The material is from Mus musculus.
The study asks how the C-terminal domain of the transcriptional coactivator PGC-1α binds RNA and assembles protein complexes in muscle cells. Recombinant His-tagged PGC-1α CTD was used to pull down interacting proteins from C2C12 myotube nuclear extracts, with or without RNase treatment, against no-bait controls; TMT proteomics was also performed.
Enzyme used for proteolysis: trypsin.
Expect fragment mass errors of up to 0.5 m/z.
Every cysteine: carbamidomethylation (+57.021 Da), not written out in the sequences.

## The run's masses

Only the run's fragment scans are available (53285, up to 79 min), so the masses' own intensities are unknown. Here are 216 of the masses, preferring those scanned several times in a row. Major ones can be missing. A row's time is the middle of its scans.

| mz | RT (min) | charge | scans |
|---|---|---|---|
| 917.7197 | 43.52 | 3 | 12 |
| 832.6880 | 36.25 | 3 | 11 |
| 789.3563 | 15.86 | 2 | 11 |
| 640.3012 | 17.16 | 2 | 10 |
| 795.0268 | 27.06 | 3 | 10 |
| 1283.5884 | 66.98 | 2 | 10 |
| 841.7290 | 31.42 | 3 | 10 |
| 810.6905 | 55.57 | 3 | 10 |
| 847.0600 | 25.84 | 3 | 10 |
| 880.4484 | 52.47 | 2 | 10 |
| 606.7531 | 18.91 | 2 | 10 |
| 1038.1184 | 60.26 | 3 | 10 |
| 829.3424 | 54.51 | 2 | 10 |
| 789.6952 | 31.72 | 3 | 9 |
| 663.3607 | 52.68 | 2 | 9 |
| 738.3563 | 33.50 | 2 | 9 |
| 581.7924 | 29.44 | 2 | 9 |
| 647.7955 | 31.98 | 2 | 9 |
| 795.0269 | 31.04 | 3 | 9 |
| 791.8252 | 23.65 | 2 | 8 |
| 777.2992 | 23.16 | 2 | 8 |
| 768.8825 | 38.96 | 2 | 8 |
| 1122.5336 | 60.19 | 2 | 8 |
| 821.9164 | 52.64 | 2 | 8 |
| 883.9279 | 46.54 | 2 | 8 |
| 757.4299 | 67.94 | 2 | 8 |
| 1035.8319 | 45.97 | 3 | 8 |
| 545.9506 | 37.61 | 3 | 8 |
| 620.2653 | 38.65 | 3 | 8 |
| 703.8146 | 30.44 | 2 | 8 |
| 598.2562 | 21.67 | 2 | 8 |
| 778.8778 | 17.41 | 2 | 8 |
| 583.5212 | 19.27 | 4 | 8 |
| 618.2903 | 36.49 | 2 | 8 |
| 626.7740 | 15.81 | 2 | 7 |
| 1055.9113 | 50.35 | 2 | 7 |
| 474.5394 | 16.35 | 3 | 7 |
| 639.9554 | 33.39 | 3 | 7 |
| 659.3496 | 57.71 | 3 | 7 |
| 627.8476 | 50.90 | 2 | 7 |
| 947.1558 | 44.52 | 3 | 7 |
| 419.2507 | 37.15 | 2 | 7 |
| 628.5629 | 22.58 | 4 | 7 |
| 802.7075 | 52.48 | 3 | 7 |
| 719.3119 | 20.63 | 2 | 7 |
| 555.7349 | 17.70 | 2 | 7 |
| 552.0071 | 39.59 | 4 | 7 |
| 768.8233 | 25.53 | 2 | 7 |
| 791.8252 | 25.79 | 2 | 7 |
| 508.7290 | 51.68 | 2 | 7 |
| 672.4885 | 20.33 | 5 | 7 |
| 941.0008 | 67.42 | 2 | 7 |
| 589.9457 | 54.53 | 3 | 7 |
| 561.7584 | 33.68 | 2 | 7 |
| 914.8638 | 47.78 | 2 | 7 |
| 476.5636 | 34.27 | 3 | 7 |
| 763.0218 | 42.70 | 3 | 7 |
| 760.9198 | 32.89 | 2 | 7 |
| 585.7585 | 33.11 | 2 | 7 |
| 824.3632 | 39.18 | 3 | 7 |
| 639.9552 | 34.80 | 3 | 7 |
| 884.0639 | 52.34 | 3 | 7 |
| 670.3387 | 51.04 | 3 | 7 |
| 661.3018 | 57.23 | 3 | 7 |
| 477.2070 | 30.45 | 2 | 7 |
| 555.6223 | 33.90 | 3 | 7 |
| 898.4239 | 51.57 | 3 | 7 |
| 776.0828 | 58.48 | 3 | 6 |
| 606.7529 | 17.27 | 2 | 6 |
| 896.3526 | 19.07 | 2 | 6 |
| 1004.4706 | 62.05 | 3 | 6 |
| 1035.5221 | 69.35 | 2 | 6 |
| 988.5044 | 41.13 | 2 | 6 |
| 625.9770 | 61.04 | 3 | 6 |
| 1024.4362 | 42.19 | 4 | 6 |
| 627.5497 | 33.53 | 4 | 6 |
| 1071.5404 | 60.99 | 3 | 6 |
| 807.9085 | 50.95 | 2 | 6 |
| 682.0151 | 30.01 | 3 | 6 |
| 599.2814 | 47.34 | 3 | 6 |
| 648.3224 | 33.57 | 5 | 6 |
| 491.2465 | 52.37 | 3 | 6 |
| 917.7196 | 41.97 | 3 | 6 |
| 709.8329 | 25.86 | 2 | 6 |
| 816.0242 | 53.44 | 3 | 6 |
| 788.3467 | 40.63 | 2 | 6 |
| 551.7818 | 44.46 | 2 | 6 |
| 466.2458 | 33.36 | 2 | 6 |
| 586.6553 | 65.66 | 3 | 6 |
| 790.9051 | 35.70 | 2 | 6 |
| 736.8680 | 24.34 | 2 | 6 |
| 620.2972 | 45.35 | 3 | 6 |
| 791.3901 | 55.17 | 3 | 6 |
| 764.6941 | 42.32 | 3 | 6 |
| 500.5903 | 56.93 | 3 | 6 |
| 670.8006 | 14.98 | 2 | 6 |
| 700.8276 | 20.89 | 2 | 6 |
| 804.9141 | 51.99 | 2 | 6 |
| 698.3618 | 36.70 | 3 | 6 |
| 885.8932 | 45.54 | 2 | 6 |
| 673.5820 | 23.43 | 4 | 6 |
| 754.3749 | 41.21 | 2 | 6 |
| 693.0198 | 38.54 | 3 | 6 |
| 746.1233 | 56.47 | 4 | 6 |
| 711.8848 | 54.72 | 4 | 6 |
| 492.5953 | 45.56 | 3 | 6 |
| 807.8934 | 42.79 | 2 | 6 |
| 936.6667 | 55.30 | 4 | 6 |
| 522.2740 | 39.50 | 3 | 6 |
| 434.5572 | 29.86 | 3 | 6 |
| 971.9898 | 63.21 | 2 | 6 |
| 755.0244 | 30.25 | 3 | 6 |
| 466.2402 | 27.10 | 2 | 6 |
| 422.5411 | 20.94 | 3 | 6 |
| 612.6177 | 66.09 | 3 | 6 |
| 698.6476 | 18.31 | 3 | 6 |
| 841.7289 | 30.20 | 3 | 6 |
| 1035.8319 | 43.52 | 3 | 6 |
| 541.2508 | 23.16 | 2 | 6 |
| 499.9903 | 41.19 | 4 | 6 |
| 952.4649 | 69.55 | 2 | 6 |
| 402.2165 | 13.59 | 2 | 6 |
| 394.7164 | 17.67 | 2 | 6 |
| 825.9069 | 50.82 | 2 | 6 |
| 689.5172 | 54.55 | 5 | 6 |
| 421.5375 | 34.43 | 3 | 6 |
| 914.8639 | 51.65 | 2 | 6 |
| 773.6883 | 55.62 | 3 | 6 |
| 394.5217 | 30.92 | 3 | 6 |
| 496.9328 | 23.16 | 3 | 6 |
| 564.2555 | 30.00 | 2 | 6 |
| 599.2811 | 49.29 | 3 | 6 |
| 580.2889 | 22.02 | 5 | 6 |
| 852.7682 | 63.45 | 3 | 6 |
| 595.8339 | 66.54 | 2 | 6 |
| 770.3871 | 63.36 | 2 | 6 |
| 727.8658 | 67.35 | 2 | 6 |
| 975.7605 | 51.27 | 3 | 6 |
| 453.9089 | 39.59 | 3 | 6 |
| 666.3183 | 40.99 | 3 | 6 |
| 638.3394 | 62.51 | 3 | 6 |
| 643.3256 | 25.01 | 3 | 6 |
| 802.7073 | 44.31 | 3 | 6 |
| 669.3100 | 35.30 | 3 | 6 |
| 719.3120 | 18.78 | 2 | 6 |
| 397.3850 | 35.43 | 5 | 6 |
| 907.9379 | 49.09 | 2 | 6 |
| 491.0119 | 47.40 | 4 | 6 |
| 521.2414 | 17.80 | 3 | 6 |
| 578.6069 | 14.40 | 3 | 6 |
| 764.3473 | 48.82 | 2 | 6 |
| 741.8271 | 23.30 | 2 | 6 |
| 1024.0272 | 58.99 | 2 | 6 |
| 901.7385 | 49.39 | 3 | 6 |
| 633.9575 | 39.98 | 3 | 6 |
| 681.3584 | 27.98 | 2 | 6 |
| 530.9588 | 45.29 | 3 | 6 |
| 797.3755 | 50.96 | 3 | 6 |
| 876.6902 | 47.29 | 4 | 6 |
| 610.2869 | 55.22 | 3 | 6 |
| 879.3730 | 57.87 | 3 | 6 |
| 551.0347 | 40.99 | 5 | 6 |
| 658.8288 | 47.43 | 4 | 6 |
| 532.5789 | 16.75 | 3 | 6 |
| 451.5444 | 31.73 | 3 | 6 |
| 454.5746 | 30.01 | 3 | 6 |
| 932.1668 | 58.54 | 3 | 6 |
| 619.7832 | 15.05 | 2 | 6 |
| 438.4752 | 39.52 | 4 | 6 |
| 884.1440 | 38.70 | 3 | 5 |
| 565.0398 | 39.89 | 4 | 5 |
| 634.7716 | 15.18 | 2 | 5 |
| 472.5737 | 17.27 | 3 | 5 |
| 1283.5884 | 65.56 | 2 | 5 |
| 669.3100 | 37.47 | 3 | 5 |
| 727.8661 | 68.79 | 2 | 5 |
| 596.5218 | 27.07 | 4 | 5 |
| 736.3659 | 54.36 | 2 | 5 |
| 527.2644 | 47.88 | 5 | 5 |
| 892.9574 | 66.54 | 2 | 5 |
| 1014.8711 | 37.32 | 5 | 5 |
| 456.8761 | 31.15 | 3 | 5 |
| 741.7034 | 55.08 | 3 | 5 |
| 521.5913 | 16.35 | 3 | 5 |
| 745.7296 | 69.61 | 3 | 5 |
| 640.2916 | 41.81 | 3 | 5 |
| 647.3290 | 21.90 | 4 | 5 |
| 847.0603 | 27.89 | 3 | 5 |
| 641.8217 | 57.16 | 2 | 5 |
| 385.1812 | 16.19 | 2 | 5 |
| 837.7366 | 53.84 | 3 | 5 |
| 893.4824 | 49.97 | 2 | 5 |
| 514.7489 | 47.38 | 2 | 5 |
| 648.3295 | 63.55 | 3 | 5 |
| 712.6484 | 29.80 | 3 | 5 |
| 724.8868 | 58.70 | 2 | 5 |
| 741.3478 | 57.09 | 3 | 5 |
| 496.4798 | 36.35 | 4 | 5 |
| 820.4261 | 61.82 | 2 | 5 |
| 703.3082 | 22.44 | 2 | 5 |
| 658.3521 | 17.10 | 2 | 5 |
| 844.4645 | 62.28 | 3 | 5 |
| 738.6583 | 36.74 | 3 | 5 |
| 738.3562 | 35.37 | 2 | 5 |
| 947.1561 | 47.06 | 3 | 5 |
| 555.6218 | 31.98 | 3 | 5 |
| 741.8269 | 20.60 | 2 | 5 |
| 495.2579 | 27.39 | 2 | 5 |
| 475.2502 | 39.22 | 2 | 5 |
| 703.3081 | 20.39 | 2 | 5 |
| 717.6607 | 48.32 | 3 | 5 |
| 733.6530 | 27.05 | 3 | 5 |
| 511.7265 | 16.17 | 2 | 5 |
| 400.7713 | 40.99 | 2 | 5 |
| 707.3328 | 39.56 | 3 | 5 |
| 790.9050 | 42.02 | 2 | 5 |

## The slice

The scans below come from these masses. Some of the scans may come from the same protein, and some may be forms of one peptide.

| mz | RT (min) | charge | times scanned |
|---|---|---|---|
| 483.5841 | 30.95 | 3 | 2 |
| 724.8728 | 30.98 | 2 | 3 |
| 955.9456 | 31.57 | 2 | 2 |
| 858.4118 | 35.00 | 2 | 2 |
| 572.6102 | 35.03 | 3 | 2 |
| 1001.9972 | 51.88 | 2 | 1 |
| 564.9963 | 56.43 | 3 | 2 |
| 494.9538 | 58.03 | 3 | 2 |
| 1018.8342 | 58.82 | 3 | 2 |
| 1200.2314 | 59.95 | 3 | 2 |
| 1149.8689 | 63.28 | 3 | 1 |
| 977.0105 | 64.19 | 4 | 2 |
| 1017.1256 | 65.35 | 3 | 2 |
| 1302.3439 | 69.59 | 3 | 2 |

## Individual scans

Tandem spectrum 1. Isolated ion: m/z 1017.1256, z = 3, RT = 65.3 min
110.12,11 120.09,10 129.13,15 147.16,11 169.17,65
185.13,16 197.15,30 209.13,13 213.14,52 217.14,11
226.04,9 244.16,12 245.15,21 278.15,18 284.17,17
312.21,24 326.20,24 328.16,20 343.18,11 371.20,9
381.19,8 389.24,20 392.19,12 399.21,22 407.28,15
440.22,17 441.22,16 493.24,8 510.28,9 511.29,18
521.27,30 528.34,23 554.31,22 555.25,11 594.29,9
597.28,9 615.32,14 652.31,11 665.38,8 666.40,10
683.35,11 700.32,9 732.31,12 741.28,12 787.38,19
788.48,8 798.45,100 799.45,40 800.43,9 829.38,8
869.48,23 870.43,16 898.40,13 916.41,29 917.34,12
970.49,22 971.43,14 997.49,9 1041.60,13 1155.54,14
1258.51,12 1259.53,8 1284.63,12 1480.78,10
First choice: SPVDESGDEVQDPDVPVENATAPFFEMK 0.99
Source protein: Palladin (Palld, Q9ET54)
Peak annotations:
imm F	120.09
y1-H2O	129.13
y1	147.16
b2	185.13
y2	278.15
b3	284.17
a4	371.20
b4-H2O	381.19
y3-H2O	389.24
b4	399.21
y3	407.28
b5-H2O	510.28
y9++	521.27
b5	528.34
y4	554.31
b6-H2O	597.28
b6	615.32
y5-H2O	683.35
b8	787.38
b8 M+1	788.48
y6	798.45
y6 M+1	799.45
y7	869.48
y7 M+1	870.43
b9-H2O	898.40
b9	916.41
b9 M+1	917.34
y8	970.49
y8 M+1	971.43
b10-H2O	997.49
y9	1041.60
y10	1155.54
b12	1258.51
b12 M+1	1259.53
y11	1284.63
y13	1480.78

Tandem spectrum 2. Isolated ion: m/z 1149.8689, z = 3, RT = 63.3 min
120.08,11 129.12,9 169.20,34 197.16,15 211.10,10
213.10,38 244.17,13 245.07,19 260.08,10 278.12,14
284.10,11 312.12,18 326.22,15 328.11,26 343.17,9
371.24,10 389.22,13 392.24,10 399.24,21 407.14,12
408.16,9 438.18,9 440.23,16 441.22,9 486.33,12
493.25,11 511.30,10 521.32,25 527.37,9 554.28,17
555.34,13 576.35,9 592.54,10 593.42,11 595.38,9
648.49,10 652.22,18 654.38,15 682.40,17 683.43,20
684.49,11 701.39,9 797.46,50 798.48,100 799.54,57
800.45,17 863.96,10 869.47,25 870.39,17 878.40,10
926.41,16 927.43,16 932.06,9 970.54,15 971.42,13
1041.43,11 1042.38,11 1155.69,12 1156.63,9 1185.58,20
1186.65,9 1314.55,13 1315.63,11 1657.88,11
Against scan 1, this peptide measures about 398.23 Da heavier. The peaks in common include that scan's y3, y4, y6, y7, y8, y9, y9++ and y10. Moved by the same mass: that scan's b3 to 682.40 (b6 here), b4 to 797.46 (b7 here), b8 to 1185.58 (b11 here), b9 to 1314.55 (b12 here).
First choice: LERSPVDESGDEVQDPDVPVENATAPFFEMK 0.99
Source protein: Palladin (Palld, Q9ET54)
Peak annotations:
imm F	120.08
y1-H2O	129.12
y2-H2O	260.08
y2	278.12
a3	371.24
y3-H2O	389.22
b3	399.24
y3	407.14
b4	486.33
y9++	521.32
y4	554.28
b11++	593.42
b6	682.40
y5	701.39
b7	797.46
y6	798.48
y6 M+1	799.54
y7	869.47
y7 M+1	870.39
y8	970.54
y9	1041.43
y10	1155.69
y10 M+1	1156.63
b11	1185.58
b11 M+1	1186.65
b12	1314.55
b12 M+1	1315.63

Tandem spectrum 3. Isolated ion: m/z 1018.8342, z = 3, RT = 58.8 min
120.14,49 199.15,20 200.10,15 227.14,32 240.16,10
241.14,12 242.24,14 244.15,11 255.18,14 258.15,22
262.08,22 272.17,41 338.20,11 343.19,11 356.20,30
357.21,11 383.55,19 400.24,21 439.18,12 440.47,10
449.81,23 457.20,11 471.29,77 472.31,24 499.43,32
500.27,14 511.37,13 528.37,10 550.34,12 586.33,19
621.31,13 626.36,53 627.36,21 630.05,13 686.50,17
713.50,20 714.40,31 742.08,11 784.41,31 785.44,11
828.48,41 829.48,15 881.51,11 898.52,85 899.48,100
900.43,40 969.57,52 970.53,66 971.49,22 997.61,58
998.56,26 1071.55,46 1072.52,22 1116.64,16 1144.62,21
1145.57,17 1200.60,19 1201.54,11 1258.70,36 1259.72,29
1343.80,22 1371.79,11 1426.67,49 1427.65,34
First choice: RLLGADSANVFNIQEPEETAANQDAGAPR 0.99
Source protein: Palladin (Palld, Q9ET54)
Peak annotations:
imm F	120.14
a2	242.24
y2-NH3	255.18
y2	272.17
y3	343.19
y4	400.24
b4	440.47
b9++	449.81
y5	471.29
y5 M+1	472.31
b10++	499.43
b5	511.37
y6	586.33
b6	626.36
b6 M+1	627.36
b12++	630.05
b13++	686.50
b7	713.50
y7	714.40
b8	784.41
b8 M+1	785.44
y8	828.48
y8 M+1	829.48
b9-NH3 or y9-H2O	881.51
b9	898.52
y9	899.48
y9 M+1	900.43
a10	969.57
y10	970.53
y10 M+1	971.49
b10	997.61
b10 M+1	998.56
y11	1071.55
y11 M+1	1072.52
a11	1116.64
b11	1144.62
b11 M+1	1145.57
y12	1200.60
y12 M+1	1201.54
b12	1258.70
b12 M+1	1259.72
a13	1343.80
b13	1371.79
y14	1426.67
y14 M+1	1427.65

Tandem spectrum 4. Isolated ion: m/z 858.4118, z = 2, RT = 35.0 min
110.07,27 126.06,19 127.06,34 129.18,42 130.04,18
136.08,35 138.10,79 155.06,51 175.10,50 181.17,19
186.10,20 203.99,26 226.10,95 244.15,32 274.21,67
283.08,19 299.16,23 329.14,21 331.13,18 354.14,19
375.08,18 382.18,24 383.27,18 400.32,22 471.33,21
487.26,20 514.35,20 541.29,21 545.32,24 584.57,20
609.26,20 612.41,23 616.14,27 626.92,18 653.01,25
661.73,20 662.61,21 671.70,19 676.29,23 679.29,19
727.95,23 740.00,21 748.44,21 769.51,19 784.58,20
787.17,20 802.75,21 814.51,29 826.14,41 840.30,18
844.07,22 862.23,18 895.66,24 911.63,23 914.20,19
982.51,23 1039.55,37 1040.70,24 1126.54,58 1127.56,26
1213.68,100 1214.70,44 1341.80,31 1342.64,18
First choice: ATAMQSSGSFNYARPK 0.98
Source protein: Palladin (Palld, Q9ET54)
Peak annotations:
y1-H2O	129.18
imm Y	136.08
b2-H2O	155.06
b3-H2O or y2-H2O	226.10
y2 or b3	244.15
b4	375.08
y3-H2O	382.18
y3	400.32
y4	471.33
y6	748.44
y8	982.51
y9	1039.55
y9 M+1	1040.70
y10	1126.54
y10 M+1	1127.56
y11	1213.68
y11 M+1	1214.70
y12	1341.80
y12 M+1	1342.64

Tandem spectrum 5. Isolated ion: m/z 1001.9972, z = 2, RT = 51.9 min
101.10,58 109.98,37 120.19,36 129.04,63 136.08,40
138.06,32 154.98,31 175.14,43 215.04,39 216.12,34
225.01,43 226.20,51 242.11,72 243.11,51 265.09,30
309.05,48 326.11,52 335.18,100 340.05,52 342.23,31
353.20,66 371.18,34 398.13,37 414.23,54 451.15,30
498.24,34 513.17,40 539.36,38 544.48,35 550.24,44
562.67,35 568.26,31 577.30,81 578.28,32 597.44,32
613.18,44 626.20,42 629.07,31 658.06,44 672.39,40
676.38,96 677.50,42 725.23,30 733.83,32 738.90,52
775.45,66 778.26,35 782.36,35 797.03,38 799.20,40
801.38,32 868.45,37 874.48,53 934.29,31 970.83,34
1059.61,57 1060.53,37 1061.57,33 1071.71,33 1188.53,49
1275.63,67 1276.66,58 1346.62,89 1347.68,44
First choice: ELQNTAASEGQVVVLECR 0.99
Source protein: Palladin (Palld, Q9ET54)
Peak annotations:
y1	175.14
y2	335.18
b3-H2O	353.20
b3	371.18
b5-H2O	568.26
y4	577.30
y4 M+1	578.28
y5	676.38
y5 M+1	677.50
y6	775.45
y7	874.48
y9	1059.61
y9 M+1	1060.53
y10	1188.53
y11	1275.63
y11 M+1	1276.66
y12	1346.62
y12 M+1	1347.68

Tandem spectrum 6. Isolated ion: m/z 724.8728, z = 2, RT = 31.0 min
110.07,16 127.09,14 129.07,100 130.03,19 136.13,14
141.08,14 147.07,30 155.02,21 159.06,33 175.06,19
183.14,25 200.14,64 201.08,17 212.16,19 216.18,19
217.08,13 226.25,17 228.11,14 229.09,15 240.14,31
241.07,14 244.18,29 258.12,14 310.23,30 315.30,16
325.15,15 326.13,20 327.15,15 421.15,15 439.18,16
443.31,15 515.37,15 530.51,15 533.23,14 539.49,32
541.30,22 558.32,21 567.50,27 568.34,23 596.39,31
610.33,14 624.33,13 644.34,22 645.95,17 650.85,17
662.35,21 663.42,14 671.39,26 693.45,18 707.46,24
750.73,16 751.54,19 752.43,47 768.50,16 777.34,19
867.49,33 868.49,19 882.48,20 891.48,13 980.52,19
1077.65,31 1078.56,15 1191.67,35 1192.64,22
First choice: ASVGGPLDGQKEYK 0.99
Source protein: Palladin (Palld, Q9ET54)
Peak annotations:
y1-H2O	129.07
imm Y	136.13
b2-H2O	141.08
y1	147.07
b2	159.06
b3-H2O	240.14
b3	258.12
y2	310.23
b4	315.30
y3	439.18
y9++	539.49
y4	567.50
y11++	596.39
y12++	645.95
y6	752.43
y7	867.49
y7 M+1	868.49
b10	882.48
y8	980.52
y9	1077.65
y9 M+1	1078.56
y11	1191.67
y11 M+1	1192.64

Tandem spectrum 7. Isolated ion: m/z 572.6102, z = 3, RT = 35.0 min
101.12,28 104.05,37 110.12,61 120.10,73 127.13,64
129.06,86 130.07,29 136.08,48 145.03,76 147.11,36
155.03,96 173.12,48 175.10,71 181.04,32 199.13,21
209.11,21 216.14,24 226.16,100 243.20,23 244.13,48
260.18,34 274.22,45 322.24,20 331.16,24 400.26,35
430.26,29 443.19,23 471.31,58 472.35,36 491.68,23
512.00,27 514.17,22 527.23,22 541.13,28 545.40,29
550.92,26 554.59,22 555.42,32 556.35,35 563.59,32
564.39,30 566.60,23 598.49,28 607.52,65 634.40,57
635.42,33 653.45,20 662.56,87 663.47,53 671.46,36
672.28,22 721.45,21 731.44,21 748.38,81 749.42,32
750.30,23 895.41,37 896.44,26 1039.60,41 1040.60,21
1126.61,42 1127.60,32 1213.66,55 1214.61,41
Same neutral mass as scan 4, in a different charge state and at about the same time. Recurring here: scan 4's y3, y4, y6, y9, y10 and y11.
First choice: ATAMQSSGSFNYARPK 0.98
Source protein: Palladin (Palld, Q9ET54)
Peak annotations:
imm M	104.05
imm F	120.10
imm Y	136.08
a2	145.03
y1	147.11
b2	173.12
a3	216.14
y2-H2O or b3-H2O	226.16
y2 or b3	244.13
y3	400.26
y4	471.31
y8++ or y13+++	491.68
precursor-H2O+++	566.60
y11-H2O++	598.49
y11++	607.52
y5	634.40
y12++	671.46
y6-NH3	731.44
y6	748.38
y6 M+1	749.42
y7	895.41
y7 M+1	896.44
y9	1039.60
y9 M+1	1040.60
y10	1126.61
y10 M+1	1127.60
y11	1213.66
y11 M+1	1214.61

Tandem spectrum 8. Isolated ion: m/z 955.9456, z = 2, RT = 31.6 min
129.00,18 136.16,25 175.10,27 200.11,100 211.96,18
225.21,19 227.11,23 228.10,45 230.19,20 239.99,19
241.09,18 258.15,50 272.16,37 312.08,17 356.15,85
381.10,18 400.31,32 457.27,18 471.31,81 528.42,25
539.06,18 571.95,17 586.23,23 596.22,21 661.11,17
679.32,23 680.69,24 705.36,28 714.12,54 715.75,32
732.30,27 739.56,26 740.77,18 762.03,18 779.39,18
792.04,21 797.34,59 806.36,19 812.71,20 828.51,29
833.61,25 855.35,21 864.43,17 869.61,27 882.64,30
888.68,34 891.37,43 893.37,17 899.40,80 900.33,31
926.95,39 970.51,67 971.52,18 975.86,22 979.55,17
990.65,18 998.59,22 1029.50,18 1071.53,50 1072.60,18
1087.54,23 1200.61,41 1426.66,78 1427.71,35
Relative to scan 3, the neutral mass is about 1143.60 Da lighter. Shared peaks include that scan's y5, y6, y8, y9, y10, y11, y12 and y14. Moved by the same mass: that scan's b13 to 228.10 (b2 here).
First choice: NIQEPEETAANQDAGAPR 0.99
Source protein: Palladin (Palld, Q9ET54)
Peak annotations:
y1	175.10
a2	200.11
b2	228.10
y2	272.16
b3	356.15
y4	400.31
a4	457.27
y5	471.31
y6	586.23
y14++	714.12
y8	828.51
y9	899.40
y9 M+1	900.33
y10	970.51
y10 M+1	971.52
y11	1071.53
y11 M+1	1072.60
y12	1200.61
y14	1426.66
y14 M+1	1427.71

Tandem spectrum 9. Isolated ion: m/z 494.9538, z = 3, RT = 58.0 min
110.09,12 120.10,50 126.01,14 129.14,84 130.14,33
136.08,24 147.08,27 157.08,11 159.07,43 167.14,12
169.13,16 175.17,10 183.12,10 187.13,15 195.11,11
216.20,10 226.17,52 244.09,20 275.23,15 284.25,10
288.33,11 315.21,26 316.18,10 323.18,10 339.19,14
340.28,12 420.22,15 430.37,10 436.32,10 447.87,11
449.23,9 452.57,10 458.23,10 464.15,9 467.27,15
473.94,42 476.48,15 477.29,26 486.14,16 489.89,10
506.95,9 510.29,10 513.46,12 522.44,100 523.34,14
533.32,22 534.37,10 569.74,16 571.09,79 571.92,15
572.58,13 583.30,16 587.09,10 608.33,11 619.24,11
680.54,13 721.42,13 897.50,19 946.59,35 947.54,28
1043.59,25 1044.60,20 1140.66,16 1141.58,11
First choice: VSGVPPPQIFWKK 0.99
Source protein: Palladin (Palld, Q9ET54)
Peak annotations:
imm F	120.10
y1-H2O	129.14
y1	147.08
imm W	159.07
b2-H2O	169.13
b2	187.13
a3	216.20
b3-H2O	226.17
b3	244.09
y2	275.23
a4	315.21
y7++	473.94
y8++	522.44
y9++	571.09
y4	608.33
y5	721.42
y7	946.59
y8	1043.59
y8 M+1	1044.60
y9	1140.66
y9 M+1	1141.58

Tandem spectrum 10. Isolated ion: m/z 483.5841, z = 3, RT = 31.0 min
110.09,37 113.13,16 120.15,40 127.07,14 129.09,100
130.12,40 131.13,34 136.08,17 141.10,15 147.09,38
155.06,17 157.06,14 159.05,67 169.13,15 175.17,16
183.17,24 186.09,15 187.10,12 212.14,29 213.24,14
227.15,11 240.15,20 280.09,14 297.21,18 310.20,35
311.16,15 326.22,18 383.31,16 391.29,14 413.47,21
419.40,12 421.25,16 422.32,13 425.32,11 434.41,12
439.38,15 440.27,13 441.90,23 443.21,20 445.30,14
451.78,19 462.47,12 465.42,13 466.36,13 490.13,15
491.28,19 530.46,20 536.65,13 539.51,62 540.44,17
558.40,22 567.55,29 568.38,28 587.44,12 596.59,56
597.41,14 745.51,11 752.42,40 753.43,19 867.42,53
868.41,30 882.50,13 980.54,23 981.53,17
The same neutral mass as scan 6, at another charge and at about the same time. Shared peaks include scan 6's y1, y2, y3, y6, y7, y8, y9++ and y11++.
First choice: ASVGGPLDGQKEYK 0.99
Source protein: Palladin (Palld, Q9ET54)
Peak annotations:
y1-H2O	129.09
imm Y	136.08
b2-H2O	141.10
y1	147.09
b2	159.05
b3-H2O	240.15
b4-H2O	297.21
y2	310.20
y3-H2O	421.25
y7++	434.41
y3	439.38
b10++	441.90
y9++	539.51
y11++	596.59
y6	752.42
y6 M+1	753.43
y7	867.42
y7 M+1	868.41
b10	882.50
y8	980.54
y8 M+1	981.53

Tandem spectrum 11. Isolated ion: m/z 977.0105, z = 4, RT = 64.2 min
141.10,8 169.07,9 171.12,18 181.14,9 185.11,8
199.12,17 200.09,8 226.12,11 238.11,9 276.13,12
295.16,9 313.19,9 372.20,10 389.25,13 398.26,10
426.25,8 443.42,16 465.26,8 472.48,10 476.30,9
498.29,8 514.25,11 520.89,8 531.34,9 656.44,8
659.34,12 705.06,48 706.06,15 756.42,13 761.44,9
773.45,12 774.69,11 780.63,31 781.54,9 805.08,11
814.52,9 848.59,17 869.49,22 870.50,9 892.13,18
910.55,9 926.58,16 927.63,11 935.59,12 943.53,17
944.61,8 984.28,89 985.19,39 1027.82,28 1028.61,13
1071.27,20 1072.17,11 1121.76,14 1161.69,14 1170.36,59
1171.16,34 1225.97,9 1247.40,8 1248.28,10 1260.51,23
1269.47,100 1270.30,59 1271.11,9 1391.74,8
First choice: QFIAAQNLGPASGLPTPTSSPSSSSLPSPLSPTPRPFGR 0.99
Source protein: Palladin (Palld, Q9ET54)
Peak annotations:
b2	276.13
b3-NH3	372.20
b3	389.25
y4	476.30
b5-NH3	514.25
b10++	520.89
b5	531.34
y12++ or y19+++	656.44
b6	659.34
y13++	705.06
b7-NH3	756.42
y14++	761.44
b7	773.45
y23+++	780.63
y15++	805.08
y16++	848.59
b8-NH3	869.49
b8-NH3 M+1	870.50
y17++	892.13
y8-NH3	910.55
y18++	935.59
b9	943.53
b9 M+1	944.61
y19++	984.28
y20++	1027.82
y21++	1071.27
y22++	1121.76
y23++	1170.36
y25++	1269.47
y13-NH3	1391.74

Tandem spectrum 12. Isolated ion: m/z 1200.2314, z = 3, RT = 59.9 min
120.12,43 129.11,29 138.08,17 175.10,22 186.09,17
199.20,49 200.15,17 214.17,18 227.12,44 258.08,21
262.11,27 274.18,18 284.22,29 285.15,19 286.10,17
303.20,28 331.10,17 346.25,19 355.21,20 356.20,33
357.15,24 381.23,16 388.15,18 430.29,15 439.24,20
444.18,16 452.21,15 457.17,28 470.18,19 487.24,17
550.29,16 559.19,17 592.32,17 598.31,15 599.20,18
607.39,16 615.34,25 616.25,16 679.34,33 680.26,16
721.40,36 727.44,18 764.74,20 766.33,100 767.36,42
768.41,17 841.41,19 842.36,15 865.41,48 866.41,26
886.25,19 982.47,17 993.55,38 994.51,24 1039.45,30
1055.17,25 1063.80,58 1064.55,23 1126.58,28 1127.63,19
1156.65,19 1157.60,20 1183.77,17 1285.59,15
First choice: LLGADSANVFNIQEPEETAANQEYKVSSCEQR picked at isotope +1 0.95
Source protein: a variant or close relative of Palladin (Palld, Q9ET54)
Peak annotations:
imm F	120.12
y1	175.10
a2	199.20
b2	227.12
b3	284.22
y2	303.20
b4	355.21
b5-H2O	452.21
b5	470.18
y4	592.32
y5	679.34
y5 M+1	680.26
y6	766.33
y6 M+1	767.36
y7	865.41
y7 M+1	866.41
y8	993.55
y8 M+1	994.51
y18++	1063.80
y9	1156.65
y10	1285.59

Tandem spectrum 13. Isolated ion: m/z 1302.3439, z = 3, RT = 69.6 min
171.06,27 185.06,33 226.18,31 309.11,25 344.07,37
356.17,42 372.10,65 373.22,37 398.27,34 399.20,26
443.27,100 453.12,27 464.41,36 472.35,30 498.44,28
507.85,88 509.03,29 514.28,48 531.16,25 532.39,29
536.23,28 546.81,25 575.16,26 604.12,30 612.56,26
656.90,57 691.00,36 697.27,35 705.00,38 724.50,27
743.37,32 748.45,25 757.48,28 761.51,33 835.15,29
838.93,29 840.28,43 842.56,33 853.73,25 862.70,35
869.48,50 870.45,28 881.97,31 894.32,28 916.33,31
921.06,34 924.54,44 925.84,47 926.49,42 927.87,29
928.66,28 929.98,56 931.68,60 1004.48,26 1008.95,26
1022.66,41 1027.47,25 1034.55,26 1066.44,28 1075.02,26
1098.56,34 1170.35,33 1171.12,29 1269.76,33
Same neutral mass as scan 11, in a different charge state, but 5 min later. Shared peaks include that scan's b5, y13++, y14++, y20++ and y23++.
First choice: QFIAAQNLGPASGLPTPTSSPSSSSLPSPLSPTPRPFGR 0.60; or anything else 0.40
Source protein: Palladin (Palld, Q9ET54), if the peptide is right
Peak annotations:
y8++	464.41
b9++	472.35
y9++	507.85
b5	531.16
y13++	705.00
y22+++	748.45
y14++	761.51
b19++	926.49
y20++	1027.47
y23++	1170.35

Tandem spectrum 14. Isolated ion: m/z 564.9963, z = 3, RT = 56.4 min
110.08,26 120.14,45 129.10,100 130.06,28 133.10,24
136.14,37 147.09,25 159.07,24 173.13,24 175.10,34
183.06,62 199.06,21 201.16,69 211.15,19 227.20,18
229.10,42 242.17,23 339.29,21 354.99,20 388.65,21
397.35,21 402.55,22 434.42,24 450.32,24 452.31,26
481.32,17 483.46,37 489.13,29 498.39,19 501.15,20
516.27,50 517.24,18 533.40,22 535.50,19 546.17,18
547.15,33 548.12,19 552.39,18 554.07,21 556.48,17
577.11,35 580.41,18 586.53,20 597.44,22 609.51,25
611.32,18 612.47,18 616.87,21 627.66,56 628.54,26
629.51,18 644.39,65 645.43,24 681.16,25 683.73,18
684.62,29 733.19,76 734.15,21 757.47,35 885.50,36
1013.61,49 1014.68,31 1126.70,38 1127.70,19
First choice: LDPLKLQQLQNQVR 0.99
Source protein: Palladin (Palld, Q9ET54)
Peak annotations:
y1	175.10
a2	201.16
b2-H2O	211.15
b2	229.10
y12+++	489.13
y4	516.27
y4 M+1	517.24
b10-H2O++	580.41
y10++	627.66
y5	644.39
y5 M+1	645.43
y11++	684.62
y12++	733.19
y6	757.47
y7	885.50
y8	1013.61
y8 M+1	1014.68
y9	1126.70
y9 M+1	1127.70

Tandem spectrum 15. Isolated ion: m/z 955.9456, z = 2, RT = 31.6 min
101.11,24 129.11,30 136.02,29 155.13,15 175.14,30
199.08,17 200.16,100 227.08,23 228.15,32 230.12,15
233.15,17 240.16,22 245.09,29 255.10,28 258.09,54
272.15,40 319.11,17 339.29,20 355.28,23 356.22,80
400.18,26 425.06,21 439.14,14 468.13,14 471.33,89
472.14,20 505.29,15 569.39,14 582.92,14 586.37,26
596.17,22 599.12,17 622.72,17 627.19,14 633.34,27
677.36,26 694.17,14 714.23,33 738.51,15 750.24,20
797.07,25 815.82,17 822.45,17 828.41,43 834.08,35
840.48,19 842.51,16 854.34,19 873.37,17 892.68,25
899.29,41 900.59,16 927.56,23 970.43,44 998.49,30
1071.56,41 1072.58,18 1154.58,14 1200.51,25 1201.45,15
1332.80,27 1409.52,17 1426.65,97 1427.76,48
Same precursor as scan 8 and at about the same time. The peaks in common include scan 8's y5, y6, y8, y9, y10, y11, y12 and y14.
First choice: NIQEPEETAANQDAGAPR 0.99
Source protein: Palladin (Palld, Q9ET54)
Peak annotations:
y1	175.14
a2	200.16
b2	228.15
y2-NH3	255.10
y2	272.15
b3-NH3	339.29
b3	356.22
y4	400.18
b4-NH3	468.13
y5	471.33
y5 M+1	472.14
y6	586.37
y7	714.23
b7-H2O	822.45
y8	828.41
b7	840.48
y16++	842.51
y9	899.29
y10	970.43
y11	1071.56
y11 M+1	1072.58
y12	1200.51
y12 M+1	1201.45
y14	1426.65
y14 M+1	1427.76

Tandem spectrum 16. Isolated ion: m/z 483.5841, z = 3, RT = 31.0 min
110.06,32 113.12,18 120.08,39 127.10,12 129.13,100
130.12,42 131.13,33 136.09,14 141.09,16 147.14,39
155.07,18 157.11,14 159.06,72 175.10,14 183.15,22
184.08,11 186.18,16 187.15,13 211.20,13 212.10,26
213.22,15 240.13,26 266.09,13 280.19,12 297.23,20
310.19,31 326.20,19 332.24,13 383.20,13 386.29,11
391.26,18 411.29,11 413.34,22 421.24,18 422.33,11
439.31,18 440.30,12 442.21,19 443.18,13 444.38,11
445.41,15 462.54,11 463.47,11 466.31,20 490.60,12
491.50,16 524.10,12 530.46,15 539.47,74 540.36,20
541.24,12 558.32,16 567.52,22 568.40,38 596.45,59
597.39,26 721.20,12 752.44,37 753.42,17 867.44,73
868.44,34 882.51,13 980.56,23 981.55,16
The same precursor as scan 10 and at about the same time. The peaks in common include scan 10's y1, y2, y3, y6, y7, y8, y9++ and y11++.
First choice: ASVGGPLDGQKEYK 0.99
Source protein: Palladin (Palld, Q9ET54)
Peak annotations:
y1-H2O	129.13
imm Y	136.09
b2-H2O	141.09
y1	147.14
b2	159.06
b3-H2O	240.13
b4-H2O	297.23
y2	310.19
y3-H2O	421.24
y3	439.31
b10++	442.21
y9++	539.47
y11++	596.45
y6	752.44
y6 M+1	753.42
y7	867.44
y7 M+1	868.44
b10	882.51
y8	980.56
y8 M+1	981.55

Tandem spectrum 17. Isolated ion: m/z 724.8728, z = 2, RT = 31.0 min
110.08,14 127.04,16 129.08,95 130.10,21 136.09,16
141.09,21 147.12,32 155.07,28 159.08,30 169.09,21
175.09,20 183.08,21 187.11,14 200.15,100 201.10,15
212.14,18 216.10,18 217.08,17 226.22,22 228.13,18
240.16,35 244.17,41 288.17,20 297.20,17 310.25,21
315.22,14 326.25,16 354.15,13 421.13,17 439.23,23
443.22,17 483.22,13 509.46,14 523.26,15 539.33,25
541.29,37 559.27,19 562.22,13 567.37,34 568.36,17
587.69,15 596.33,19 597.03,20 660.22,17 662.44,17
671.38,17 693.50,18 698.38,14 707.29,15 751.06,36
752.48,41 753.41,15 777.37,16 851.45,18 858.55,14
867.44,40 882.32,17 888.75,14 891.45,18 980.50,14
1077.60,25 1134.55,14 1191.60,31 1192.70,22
Same precursor as scan 6 and at about the same time. Shared peaks include that scan's y4, y6, y7, y8, y9, y9++, y11 and y11++.
First choice: ASVGGPLDGQKEYK 0.99
Source protein: Palladin (Palld, Q9ET54)
Peak annotations:
y1-H2O	129.08
imm Y	136.09
b2-H2O	141.09
y1	147.12
b2	159.08
b3-H2O	240.16
b4-H2O	297.20
y2	310.25
b4	315.22
b5-H2O	354.15
y3	439.23
y9++	539.33
y4	567.37
y4 M+1	568.36
y11++	596.33
y6	752.48
y6 M+1	753.41
y7	867.44
b10	882.32
y8	980.50
y9	1077.60
y10	1134.55
y11	1191.60
y11 M+1	1192.70

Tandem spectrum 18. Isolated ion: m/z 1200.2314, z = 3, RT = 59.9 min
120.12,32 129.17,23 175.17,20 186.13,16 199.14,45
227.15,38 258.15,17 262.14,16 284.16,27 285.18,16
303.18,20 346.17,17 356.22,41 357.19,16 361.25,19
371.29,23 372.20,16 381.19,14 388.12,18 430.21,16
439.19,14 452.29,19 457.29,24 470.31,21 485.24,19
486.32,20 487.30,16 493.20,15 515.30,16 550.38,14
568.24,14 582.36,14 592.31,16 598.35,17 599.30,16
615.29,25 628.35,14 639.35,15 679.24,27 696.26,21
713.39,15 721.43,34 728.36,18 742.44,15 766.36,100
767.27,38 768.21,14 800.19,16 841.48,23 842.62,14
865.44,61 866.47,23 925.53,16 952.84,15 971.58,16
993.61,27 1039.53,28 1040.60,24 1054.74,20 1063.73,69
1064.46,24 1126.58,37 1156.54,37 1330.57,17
First choice: LLGADSANVFNIQEPEETAANQEYKVSSCEQR picked at isotope +1 0.98
Source protein: a variant or close relative of Palladin (Palld, Q9ET54)
Peak annotations:
imm F	120.12
y1	175.17
a2	199.14
b2	227.15
b3	284.16
y2	303.18
b5-H2O	452.29
b5	470.31
y4	592.31
b7	628.35
y5	679.24
b8	742.44
y6	766.36
y6 M+1	767.27
b9	841.48
b9 M+1	842.62
y7	865.44
y7 M+1	866.47
y24+++	952.84
b10-NH3	971.58
y8	993.61
y18++	1063.73
y9	1156.54

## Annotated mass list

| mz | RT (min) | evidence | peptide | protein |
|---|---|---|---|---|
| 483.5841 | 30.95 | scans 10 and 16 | ASVGGPLDGQKEYK | Palld |
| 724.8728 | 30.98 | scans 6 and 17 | ASVGGPLDGQKEYK | Palld |
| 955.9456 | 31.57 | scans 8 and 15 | NIQEPEETAANQDAGAPR | Palld |
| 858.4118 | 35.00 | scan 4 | ATAMQSSGSFNYARPK | Palld |
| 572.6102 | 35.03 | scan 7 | ATAMQSSGSFNYARPK | Palld |
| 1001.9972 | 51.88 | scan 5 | ELQNTAASEGQVVVLECR | Palld |
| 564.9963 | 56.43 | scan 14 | LDPLKLQQLQNQVR | Palld |
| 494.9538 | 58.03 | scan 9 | VSGVPPPQIFWKK | Palld |
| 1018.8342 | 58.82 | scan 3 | RLLGADSANVFNIQEPEETAANQDAGAPR | Palld |
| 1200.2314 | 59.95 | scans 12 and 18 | LLGADSANVFNIQEPEETAANQEYKVSSCEQR picked at isotope +1 | a variant or close relative of Palld |
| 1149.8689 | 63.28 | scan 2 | LERSPVDESGDEVQDPDVPVENATAPFFEMK | Palld |
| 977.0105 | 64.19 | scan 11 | QFIAAQNLGPASGLPTPTSSPSSSSLPSPLSPTPRPFGR | Palld |
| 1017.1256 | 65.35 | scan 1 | SPVDESGDEVQDPDVPVENATAPFFEMK | Palld |
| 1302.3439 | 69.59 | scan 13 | QFIAAQNLGPASGLPTPTSSPSSSSLPSPLSPTPRPFGR (uncertain) | Palld, if the peptide is right |

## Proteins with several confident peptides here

- Scans 1, 2, 3, 4, 5, 6, 7, 8, 9, 10, 11, 12, 14, 15, 16, 17 and 18: 11 peptides of Palladin (Palld, Q9ET54) or of its close relatives. Scan 13 may belong here too.